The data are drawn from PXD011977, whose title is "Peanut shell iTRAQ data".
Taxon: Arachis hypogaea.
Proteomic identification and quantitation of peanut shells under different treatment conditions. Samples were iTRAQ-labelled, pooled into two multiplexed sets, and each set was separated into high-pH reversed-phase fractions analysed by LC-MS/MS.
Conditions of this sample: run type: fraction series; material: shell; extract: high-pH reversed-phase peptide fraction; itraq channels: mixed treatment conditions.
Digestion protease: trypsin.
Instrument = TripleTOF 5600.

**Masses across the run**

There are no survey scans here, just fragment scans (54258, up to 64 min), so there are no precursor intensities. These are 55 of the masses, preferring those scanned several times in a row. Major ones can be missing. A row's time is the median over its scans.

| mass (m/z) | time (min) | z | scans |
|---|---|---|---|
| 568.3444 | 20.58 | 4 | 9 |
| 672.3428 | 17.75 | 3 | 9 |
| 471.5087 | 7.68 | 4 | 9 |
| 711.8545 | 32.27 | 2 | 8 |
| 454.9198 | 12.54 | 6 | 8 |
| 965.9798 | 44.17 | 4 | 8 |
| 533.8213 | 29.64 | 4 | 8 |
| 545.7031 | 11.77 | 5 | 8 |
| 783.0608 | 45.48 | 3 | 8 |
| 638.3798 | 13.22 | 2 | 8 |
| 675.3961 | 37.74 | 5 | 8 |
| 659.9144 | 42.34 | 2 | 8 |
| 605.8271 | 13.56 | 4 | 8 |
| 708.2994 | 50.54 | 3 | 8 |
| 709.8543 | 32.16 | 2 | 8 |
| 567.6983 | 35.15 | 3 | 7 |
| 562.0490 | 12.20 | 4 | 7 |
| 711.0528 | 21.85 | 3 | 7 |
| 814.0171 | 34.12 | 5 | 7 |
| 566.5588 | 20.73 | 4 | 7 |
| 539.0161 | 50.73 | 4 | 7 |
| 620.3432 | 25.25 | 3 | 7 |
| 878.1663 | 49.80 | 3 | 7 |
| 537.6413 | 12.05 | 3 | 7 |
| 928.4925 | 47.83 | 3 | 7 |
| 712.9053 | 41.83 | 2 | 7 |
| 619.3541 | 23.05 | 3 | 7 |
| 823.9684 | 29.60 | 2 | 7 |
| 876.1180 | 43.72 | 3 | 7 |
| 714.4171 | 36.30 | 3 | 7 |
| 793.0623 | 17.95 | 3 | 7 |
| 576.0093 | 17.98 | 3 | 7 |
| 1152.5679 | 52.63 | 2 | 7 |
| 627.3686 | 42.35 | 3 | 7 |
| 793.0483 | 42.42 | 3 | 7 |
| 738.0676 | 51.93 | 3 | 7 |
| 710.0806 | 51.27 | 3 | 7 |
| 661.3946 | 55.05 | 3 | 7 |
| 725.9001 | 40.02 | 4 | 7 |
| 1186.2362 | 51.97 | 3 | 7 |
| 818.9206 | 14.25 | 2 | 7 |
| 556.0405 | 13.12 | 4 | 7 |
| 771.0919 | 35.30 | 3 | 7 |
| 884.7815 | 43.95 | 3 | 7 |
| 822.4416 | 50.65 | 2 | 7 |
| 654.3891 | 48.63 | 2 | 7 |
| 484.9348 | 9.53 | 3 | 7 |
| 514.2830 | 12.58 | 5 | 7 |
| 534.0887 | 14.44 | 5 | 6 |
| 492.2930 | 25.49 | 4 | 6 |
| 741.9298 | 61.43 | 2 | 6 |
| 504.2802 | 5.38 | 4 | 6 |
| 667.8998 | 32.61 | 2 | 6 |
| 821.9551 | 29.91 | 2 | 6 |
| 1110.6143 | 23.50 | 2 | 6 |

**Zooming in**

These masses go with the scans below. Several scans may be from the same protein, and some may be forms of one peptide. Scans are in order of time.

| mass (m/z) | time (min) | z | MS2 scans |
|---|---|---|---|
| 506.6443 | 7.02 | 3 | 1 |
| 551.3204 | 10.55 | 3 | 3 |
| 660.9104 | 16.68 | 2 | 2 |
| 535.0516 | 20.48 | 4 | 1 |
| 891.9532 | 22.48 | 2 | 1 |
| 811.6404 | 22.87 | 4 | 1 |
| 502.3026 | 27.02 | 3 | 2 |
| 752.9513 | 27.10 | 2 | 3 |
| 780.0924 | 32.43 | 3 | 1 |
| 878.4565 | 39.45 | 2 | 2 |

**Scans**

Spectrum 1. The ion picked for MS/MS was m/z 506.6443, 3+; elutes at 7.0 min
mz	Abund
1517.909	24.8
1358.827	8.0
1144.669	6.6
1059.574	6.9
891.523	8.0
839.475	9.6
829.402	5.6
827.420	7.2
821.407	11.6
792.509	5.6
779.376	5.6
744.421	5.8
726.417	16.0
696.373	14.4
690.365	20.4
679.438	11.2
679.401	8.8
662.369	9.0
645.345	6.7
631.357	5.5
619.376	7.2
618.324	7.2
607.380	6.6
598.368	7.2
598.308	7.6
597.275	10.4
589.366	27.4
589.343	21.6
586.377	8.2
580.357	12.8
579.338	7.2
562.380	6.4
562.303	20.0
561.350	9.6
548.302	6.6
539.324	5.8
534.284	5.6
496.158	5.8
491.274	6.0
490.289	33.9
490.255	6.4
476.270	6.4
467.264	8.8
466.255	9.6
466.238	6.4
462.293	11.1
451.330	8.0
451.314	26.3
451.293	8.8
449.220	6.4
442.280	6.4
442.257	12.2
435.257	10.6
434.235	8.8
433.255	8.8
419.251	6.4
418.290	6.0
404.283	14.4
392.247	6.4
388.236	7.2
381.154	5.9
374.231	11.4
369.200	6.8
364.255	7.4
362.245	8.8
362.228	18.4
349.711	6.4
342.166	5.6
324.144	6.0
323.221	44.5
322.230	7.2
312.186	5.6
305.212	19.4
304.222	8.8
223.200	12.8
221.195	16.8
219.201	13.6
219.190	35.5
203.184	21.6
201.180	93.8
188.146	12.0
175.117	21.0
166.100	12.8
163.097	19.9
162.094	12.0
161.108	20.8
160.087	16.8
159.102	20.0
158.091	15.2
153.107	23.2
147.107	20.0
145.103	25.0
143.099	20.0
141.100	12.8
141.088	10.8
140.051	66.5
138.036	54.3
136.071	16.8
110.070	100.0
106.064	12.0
Peak annotations: y1 +K[iTRAQ8plex] at 451.314, y2 +E at 580.357, y3 +V at 679.438, y4 +I at 792.509, b1 +[iTRAQ8plex]-G at 362.228, b2 +Q at 490.289, b3 +V at 589.366, b4 +H at 726.417, a2 at 462.293, precursor at 1517.909, imm. H at 110.070, intact tag at 305.212
Ranking:
1. [iTRAQ8plex]-GQVHIVEK[iTRAQ8plex]: almost certain, 99%
From: Amino acid transporter transmembrane domain-containing protein (Ahy_B06g079909, A0A444YGH6)

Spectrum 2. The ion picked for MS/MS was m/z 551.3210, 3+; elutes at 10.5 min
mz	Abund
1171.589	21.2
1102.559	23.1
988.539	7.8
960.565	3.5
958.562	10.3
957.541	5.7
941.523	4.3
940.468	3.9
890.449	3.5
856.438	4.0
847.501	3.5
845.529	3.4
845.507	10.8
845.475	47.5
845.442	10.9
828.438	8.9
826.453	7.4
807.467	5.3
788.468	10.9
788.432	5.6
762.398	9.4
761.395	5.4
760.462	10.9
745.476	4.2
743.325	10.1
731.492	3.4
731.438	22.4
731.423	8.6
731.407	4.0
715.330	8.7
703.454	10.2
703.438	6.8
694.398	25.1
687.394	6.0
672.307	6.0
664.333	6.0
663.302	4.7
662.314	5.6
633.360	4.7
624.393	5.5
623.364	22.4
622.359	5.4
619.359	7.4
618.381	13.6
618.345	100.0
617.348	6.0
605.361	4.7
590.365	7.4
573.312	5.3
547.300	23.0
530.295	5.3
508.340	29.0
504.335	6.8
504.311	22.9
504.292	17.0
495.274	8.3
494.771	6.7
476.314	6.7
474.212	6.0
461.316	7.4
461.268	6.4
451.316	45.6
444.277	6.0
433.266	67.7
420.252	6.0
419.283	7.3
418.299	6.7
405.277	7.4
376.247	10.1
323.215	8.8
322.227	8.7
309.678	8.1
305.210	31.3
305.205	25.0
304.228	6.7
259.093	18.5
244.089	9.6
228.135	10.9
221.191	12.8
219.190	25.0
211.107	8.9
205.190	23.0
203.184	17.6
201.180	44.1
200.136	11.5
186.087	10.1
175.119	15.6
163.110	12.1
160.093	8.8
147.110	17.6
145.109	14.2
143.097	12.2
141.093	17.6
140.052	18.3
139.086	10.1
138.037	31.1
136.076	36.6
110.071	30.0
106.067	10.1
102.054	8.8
Peak annotations: y1 +K[iTRAQ8plex] at 451.316, y2 +G at 508.340, y3 +D at 623.364, y4 +A at 694.398, y6 2+ +NI at 461.268, b1 +[iTRAQ8plex]-Q at 433.266, b2 +A at 504.311, b3 +N at 618.345, b4 +I at 731.438, b5 +N at 845.475, b6 +I at 958.562, y3-H2O at 605.361, b5-NH3 at 828.438, b6-NH3 at 941.523, a1 at 405.277, a2 at 476.314, a3 at 590.365, a4 at 703.438, int ADG at 244.089, intact tag at 305.210
Ranking:
1. [iTRAQ8plex]-QANINIADGK[iTRAQ8plex]: almost certain, 99%
From: Band 7 domain-containing protein (Ahy_B02g057434, A0A445ABT8)

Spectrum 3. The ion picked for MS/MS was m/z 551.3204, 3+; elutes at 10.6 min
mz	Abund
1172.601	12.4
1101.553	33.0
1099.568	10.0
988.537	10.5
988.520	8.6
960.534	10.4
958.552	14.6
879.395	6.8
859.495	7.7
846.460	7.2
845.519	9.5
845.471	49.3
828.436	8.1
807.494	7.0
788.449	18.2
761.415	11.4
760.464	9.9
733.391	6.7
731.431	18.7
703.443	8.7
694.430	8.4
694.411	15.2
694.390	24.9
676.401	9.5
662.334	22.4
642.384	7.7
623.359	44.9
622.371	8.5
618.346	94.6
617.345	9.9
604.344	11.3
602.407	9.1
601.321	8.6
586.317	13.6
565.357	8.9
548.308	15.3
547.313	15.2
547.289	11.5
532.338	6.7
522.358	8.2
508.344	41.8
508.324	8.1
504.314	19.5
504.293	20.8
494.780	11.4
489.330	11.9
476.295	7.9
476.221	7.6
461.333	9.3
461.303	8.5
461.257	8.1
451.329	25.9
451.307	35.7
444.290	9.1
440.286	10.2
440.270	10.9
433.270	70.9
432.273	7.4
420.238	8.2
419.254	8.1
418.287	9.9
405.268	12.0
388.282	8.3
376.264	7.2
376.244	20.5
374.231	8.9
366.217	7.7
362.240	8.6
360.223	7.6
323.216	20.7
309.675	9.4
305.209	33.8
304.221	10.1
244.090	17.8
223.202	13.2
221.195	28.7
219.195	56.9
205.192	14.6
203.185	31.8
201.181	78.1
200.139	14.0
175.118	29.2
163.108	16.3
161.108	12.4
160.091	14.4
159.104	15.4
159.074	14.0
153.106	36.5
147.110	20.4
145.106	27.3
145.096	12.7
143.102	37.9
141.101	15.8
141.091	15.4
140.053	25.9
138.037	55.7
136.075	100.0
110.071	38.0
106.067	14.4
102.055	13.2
Same precursor as scan 2 and at about the same time. Shared peaks include scan 2's b2, b3, b4, b5, b6, y2, y3 and y4.
Peak annotations: y2 +GK[iTRAQ8plex] at 508.344, y3 +D at 623.359, y4 +A at 694.411, y5 +I at 807.494, b1 +[iTRAQ8plex]-Q at 433.270, b2 +A at 504.314, b3 +N at 618.346, b4 +I at 731.431, b5 +N at 845.471, b6 +I at 958.552, y4-H2O at 676.401, b3-NH3 at 601.321, b5-NH3 at 828.436, a1 at 405.268, int ADG at 244.090, intact tag at 305.209
Ranking:
1. [iTRAQ8plex]-QANINIADGK[iTRAQ8plex]: almost certain, 99%
From: Band 7 domain-containing protein (Ahy_B02g057434, A0A445ABT8)

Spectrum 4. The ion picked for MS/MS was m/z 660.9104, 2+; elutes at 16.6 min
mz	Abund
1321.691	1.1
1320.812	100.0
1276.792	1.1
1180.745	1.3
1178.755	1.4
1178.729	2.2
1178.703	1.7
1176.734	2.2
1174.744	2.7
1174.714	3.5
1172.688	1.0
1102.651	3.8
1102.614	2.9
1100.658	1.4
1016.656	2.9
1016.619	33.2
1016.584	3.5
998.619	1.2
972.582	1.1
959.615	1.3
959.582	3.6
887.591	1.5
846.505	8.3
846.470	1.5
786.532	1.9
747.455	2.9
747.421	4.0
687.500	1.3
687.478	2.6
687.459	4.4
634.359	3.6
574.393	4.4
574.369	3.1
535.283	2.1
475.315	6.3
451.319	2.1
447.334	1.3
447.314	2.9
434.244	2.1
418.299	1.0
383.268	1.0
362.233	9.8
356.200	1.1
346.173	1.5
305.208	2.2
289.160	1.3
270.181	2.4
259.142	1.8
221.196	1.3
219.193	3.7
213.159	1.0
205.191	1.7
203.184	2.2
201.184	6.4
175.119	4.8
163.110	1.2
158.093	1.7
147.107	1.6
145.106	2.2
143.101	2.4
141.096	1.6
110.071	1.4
Peak annotations: y1 +R at 175.119, y4 +AST at 434.244, y5 +T at 535.283, y6 +V at 634.359, y8 +VL at 846.505, y9 +I at 959.582, b1 +[iTRAQ8plex]-G at 362.233, b2 +I at 475.315, b3 +V at 574.393, b4 +L at 687.478, b5 +V at 786.532, b6 +T at 887.591, y1-NH3 at 158.093, y2-NH3 at 259.142, y3-NH3 at 346.173, precursor at 1320.812
Ranking:
1. [iTRAQ8plex]-GIVLVTASTR: almost certain, 99%
From: FAM86 N-terminal domain-containing protein (Ahy_A06g027425, A0A445CNL7)

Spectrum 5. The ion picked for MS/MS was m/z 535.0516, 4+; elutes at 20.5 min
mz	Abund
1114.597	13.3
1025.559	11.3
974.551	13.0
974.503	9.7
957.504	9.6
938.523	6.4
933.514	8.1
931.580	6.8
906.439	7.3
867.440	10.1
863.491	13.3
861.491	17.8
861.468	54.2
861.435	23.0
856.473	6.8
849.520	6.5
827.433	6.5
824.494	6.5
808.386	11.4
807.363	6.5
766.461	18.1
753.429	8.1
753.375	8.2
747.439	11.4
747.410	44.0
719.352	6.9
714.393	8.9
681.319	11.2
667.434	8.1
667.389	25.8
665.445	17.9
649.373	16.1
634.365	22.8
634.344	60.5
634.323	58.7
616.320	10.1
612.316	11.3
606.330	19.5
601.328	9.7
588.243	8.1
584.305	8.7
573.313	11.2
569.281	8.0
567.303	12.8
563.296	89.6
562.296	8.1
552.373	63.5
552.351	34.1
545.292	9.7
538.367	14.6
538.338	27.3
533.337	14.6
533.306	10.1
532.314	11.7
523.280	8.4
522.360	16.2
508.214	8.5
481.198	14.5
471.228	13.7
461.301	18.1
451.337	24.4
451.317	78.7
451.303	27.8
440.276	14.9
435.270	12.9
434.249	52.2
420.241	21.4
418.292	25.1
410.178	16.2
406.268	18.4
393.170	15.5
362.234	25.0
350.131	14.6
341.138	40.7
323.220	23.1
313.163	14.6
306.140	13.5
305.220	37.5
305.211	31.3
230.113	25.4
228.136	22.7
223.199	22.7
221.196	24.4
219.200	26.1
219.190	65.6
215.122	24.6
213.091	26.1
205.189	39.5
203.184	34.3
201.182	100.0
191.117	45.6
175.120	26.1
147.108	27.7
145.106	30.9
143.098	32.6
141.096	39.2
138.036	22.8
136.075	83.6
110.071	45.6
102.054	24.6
Peak annotations: y1 +K[iTRAQ8plex] at 451.317, y2 +T at 552.373, y3 +I at 665.445, b1 +[iTRAQ8plex]-E at 434.249, b2 +E at 563.296, b3 +A at 634.344, b4 +I at 747.410, b5 +N at 861.468, b6 +I at 974.551, b2-H2O at 545.292, b3-H2O at 616.320, b6-NH3 at 957.504, a1 at 406.268, a3 at 606.330, imm. E at 102.054, intact tag at 305.211
Ranking:
1. [iTRAQ8plex]-EEAINIPDQSAITK[iTRAQ8plex]: almost certain, 99%
From: Band 7 domain-containing protein (Ahy_B02g057434, A0A445ABT8)

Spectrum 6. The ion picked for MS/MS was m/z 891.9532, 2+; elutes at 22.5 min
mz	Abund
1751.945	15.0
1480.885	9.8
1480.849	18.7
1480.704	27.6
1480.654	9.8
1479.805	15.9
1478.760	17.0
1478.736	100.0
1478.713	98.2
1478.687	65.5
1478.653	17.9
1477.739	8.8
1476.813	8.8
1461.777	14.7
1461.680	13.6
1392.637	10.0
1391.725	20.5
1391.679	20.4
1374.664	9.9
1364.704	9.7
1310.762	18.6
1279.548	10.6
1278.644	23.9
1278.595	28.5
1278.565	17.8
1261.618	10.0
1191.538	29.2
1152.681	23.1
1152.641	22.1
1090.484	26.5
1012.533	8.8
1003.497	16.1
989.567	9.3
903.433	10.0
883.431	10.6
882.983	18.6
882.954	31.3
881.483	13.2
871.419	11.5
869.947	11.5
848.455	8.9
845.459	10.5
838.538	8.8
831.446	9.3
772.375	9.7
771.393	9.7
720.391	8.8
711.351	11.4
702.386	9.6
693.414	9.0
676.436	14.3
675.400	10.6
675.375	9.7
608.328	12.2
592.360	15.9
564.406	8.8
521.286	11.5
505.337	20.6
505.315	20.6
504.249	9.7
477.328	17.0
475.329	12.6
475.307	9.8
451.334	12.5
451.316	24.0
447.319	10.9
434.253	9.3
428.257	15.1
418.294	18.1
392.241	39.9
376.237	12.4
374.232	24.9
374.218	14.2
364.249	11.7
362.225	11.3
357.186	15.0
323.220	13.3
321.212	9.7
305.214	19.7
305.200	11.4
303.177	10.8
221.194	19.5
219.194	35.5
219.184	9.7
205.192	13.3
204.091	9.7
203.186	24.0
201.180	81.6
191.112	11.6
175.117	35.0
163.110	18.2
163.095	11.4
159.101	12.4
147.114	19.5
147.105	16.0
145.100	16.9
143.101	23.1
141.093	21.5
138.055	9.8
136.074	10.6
Peak annotations: y1 +R at 175.117, y2 +Q at 303.177, y3 +A at 374.218, y4 +F at 521.286, y6 +YS at 771.393, y9 +STM at 1090.484, y10 +T at 1191.538, y11 +S at 1278.565, y12 +L at 1391.679, b1 +[iTRAQ8plex]-S at 392.241, b2 +L at 505.337, b3 +S at 592.360, b4 +T at 693.414, b6 +ST at 881.483, b7 +M at 1012.533, b11 at 1480.704, y3-NH3 at 357.186, y4-NH3 at 504.249, b4-H2O at 675.400, a1 at 364.249, a2 at 477.328, precursor-H2O 2+ at 882.954, precursor-NH3 2+ at 883.431, imm. Y at 136.074, intact tag at 305.214
Ranking:
1. [iTRAQ8plex]-SLSTSTMYSFAQR: almost certain, 99%
From: FAM86 N-terminal domain-containing protein (Ahy_A06g027425, A0A445CNL7)

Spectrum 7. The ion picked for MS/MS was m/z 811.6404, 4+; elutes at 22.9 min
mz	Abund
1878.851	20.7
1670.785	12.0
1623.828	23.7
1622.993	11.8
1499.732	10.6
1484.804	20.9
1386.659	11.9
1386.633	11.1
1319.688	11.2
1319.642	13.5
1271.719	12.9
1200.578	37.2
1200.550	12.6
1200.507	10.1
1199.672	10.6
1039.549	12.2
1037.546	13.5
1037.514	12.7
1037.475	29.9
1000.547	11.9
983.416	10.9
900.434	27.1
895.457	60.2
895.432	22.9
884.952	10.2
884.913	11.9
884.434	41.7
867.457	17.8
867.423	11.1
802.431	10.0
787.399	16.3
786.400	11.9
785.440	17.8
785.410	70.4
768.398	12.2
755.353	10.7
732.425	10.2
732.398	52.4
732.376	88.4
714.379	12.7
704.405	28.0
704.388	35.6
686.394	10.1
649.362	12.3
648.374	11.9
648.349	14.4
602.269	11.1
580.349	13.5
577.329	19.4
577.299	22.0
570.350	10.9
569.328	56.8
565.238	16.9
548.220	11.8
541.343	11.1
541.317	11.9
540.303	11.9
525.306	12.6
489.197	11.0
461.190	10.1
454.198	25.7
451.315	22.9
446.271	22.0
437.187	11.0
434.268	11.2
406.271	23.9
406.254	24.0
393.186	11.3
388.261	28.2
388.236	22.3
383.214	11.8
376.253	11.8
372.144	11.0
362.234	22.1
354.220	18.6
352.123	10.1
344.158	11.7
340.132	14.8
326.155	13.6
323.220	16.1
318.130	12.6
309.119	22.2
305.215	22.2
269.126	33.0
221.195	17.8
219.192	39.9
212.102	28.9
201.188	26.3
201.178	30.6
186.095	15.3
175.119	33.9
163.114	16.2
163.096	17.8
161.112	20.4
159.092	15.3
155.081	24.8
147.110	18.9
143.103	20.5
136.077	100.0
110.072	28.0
Peak annotations: y1 +R at 175.119, y4 +GLT at 446.271, y6 +AM at 648.349, y7 +H at 785.410, y8 +D at 900.434, y9 +H at 1037.475, y10 +Y at 1200.550, y11 +W at 1386.633, y12 +L at 1499.732, y14 +GN at 1670.785, y15 2+ +P at 884.434, b1 +[iTRAQ8plex]-T at 406.254, b2 +Y at 569.328, b3 +Y at 732.376, b4 +Y at 895.457, y16-NH3 at 1878.851, b3-H2O at 714.379, a3 at 704.388, a4 at 867.457, int PGN at 269.126, int HDHA at 461.190, imm. H at 110.072, imm. Y at 136.077, imm. W at 159.092
Ranking:
1. [iTRAQ8plex]-TYYYPNNQQPGNLWYHDHAMGLTR: almost certain, 99%
From: Multicopper oxidase (Ahy_B09g099950, A0A444XV81)

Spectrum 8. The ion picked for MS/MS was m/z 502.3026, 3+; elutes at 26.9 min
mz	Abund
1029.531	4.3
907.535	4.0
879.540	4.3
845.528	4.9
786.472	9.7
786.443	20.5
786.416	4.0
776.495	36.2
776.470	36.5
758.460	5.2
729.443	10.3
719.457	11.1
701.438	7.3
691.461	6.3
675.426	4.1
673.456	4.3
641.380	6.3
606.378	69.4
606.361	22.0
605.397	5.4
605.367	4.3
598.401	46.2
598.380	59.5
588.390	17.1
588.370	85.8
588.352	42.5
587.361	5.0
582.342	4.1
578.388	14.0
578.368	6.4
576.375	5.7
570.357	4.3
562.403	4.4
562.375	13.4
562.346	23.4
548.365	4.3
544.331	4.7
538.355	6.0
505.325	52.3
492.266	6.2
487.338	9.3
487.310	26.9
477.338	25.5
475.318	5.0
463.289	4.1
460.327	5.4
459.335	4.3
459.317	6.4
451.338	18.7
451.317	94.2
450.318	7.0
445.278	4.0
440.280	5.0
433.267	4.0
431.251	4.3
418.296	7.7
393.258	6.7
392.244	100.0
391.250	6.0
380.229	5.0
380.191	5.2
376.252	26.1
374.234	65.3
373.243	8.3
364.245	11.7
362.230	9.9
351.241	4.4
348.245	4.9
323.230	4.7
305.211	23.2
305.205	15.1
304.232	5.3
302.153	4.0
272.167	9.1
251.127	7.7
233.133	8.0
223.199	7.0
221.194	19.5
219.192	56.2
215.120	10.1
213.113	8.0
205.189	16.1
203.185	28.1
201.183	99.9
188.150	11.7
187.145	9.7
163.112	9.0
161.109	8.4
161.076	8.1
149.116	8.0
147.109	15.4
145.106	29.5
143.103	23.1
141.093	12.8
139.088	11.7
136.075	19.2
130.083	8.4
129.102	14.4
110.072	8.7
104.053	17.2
Peak annotations: y1 +K[iTRAQ8plex] at 451.317, y2 +F at 598.380, y4 +GM at 786.443, b1 +[iTRAQ8plex]-S at 392.244, b2 +L at 505.325, b3 +T at 606.378, b4 +I at 719.457, b5 +G at 776.470, b6 +M at 907.535, b2-H2O at 487.310, b3-H2O at 588.370, b4-H2O at 701.438, b5-H2O at 758.460, a1 at 364.245, a2 at 477.338, a3 at 578.388, a4 at 691.461, int IGM at 302.153, imm. M at 104.053, intact tag at 305.211
Ranking:
1. [iTRAQ8plex]-SLTIGMFK[iTRAQ8plex]: almost certain, 99%
From: Multicopper oxidase (Ahy_B09g099950, A0A444XV81)

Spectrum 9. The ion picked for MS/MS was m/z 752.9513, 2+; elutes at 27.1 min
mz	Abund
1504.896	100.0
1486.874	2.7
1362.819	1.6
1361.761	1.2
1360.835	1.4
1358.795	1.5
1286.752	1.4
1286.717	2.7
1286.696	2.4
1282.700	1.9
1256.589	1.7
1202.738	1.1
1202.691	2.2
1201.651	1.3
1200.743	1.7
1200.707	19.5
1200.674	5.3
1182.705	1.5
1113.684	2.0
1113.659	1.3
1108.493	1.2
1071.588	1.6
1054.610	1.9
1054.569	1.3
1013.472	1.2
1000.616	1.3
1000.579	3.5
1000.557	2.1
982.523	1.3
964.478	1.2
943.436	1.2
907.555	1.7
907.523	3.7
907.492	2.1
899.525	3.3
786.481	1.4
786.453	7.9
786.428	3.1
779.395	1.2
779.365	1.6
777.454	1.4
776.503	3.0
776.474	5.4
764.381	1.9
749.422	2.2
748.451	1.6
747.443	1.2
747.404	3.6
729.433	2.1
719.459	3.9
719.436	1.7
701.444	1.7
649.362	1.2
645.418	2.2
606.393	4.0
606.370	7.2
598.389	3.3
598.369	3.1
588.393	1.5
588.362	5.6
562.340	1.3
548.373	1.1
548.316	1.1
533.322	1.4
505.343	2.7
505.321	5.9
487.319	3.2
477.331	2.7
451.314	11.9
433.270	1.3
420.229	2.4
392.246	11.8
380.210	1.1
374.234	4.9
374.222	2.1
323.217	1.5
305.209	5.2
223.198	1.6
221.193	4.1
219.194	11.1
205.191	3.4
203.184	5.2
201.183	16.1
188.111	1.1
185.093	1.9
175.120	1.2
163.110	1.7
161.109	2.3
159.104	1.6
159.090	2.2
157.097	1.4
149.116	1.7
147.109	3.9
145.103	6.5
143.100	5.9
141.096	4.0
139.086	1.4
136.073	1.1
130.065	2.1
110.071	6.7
The same neutral mass as scan 8, in a different charge state and at about the same time. The peaks in common include scan 8's b2, b3, b4, b5, b6, y1, y2 and y4.
Peak annotations: y1 +K[iTRAQ8plex] at 451.314, y2 +F at 598.389, y3 +M at 729.433, y4 +G at 786.453, y5 +I at 899.525, y6 +T at 1000.579, y7 +L at 1113.659, b1 +[iTRAQ8plex]-S at 392.246, b2 +L at 505.321, b3 +T at 606.370, b4 +I at 719.459, b5 +G at 776.474, b6 +M at 907.523, b7 +F at 1054.610, b2-H2O at 487.319, b3-H2O at 588.362, b4-H2O at 701.444, a2 at 477.331, precursor at 1504.896
Ranking:
1. [iTRAQ8plex]-SLTIGMFK[iTRAQ8plex]: almost certain, 99%
From: Multicopper oxidase (Ahy_B09g099950, A0A444XV81)

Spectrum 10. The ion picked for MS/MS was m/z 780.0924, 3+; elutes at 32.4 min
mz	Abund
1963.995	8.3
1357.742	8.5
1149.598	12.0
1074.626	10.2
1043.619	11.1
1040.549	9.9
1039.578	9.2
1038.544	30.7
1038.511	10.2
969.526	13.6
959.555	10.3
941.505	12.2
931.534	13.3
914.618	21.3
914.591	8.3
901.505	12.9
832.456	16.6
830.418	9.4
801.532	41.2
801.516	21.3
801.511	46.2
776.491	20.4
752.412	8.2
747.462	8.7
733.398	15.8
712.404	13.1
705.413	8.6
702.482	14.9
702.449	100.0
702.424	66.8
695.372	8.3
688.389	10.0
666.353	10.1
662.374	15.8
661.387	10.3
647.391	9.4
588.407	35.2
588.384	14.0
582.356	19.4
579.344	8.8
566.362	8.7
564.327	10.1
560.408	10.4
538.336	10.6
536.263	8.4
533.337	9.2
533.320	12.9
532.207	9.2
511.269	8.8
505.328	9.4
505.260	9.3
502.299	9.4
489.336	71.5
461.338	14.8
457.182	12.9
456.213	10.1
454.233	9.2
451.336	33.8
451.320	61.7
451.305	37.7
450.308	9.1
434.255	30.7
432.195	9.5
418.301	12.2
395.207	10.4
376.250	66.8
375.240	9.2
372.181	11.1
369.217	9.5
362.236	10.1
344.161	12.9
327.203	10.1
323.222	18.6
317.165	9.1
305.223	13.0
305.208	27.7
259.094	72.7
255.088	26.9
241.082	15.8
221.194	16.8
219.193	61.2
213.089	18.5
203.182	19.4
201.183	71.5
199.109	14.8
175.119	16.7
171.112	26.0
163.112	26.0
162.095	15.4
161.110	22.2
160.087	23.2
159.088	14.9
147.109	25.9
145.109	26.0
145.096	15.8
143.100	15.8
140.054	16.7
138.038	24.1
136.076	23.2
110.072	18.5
Peak annotations: y1 +K[iTRAQ8plex] at 451.320, y2 +M at 582.356, y5 +TEE at 941.505, y6 +P at 1038.544, b1 +[iTRAQ8plex]-A at 376.250, b2 +L at 489.336, b3 +V at 588.407, b4 +N at 702.449, b5 +V at 801.511, b6 +L at 914.591, y6-NH3 2+ at 511.269, y7-NH3 at 1149.598, a2 at 461.338, a3 at 560.408, int LVN at 327.203, int EQPT at 456.213
Ranking:
1. [iTRAQ8plex]-ALVNVLEEQPTEEMK[iTRAQ8plex]: highly likely, 95%
From: C2 domain-containing protein (Ahy_B03g063448, A0A444ZXD0)

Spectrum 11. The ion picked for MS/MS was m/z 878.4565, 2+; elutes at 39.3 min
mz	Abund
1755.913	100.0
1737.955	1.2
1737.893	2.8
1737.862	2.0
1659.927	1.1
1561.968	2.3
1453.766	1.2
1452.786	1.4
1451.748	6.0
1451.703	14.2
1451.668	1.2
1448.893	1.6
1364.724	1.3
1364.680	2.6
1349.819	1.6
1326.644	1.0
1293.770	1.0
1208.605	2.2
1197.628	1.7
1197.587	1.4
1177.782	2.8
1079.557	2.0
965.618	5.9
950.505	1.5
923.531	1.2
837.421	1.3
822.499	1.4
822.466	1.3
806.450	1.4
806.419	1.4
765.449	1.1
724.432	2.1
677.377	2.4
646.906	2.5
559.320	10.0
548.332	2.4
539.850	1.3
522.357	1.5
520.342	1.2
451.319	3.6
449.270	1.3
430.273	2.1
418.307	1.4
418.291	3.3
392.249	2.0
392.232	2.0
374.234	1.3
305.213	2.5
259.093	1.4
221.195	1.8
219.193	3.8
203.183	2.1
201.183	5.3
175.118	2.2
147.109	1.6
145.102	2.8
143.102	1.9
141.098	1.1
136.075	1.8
Peak annotations: y1 +R at 175.118, y4 +LAA at 430.273, y5 +E at 559.320, y7 +YD at 837.421, y8 +L at 950.505, y9 +E at 1079.557, y12 +GVE at 1364.680, b1 +[iTRAQ8plex]-S at 392.249, b2 +G at 449.270, b3 +V at 548.332, b4 +E at 677.377, b5 +E at 806.419, b8 +LYD at 1197.587, b9 +E at 1326.644, a3 at 520.342, precursor at 1755.913, imm. Y at 136.075, intact tag at 305.213
Ranking:
1. [iTRAQ8plex]-SGVEELYDELAAR: almost certain, 99%
From: Amino acid transporter transmembrane domain-containing protein (Ahy_B06g079909, A0A444YGH6)

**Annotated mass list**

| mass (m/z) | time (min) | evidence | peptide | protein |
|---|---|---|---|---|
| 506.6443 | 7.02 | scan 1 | [iTRAQ8plex]-GQVHIVEK[iTRAQ8plex] | Amino acid transporter transmembrane domain-containing protein (A0A444YGH6) |
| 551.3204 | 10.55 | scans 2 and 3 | [iTRAQ8plex]-QANINIADGK[iTRAQ8plex] | Band 7 domain-containing protein (A0A445ABT8) |
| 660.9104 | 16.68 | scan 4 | [iTRAQ8plex]-GIVLVTASTR | FAM86 N-terminal domain-containing protein (A0A445CNL7) |
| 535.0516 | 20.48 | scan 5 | [iTRAQ8plex]-EEAINIPDQSAITK[iTRAQ8plex] | Band 7 domain-containing protein (A0A445ABT8) |
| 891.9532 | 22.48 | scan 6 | [iTRAQ8plex]-SLSTSTMYSFAQR | FAM86 N-terminal domain-containing protein (A0A445CNL7) |
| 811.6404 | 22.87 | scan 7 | [iTRAQ8plex]-TYYYPNNQQPGNLWYHDHAMGLTR | Multicopper oxidase (A0A444XV81) |
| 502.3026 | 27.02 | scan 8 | [iTRAQ8plex]-SLTIGMFK[iTRAQ8plex] | Multicopper oxidase (A0A444XV81) |
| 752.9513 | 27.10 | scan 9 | [iTRAQ8plex]-SLTIGMFK[iTRAQ8plex] | Multicopper oxidase (A0A444XV81) |
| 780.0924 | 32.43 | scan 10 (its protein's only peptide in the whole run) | [iTRAQ8plex]-ALVNVLEEQPTEEMK[iTRAQ8plex] | C2 domain-containing protein (A0A444ZXD0) (rests on one peptide) |
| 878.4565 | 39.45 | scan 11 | [iTRAQ8plex]-SGVEELYDELAAR | Amino acid transporter transmembrane domain-containing protein (A0A444YGH6) |

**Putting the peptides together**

- Scans 1 and 11: 2 peptides of Amino acid transporter transmembrane domain-containing protein (Ahy_B06g079909, A0A444YGH6). These scans cover residues 75-87 and 796-803 of its 955 residues.
- Scans 2, 3 and 5: 2 peptides of Band 7 domain-containing protein (Ahy_B02g057434, A0A445ABT8). These scans cover residues 111-124 and 242-251 of its 395 residues.
- Scans 4 and 6: 2 peptides of FAM86 N-terminal domain-containing protein (Ahy_A06g027425, A0A445CNL7). These scans cover residues 441-453 and 817-826 of its 976 residues.
- Scans 7, 8 and 9: 2 peptides of Multicopper oxidase (Ahy_B09g099950, A0A444XV81). These scans cover residues 63-70 and 178-201 of its 576 residues.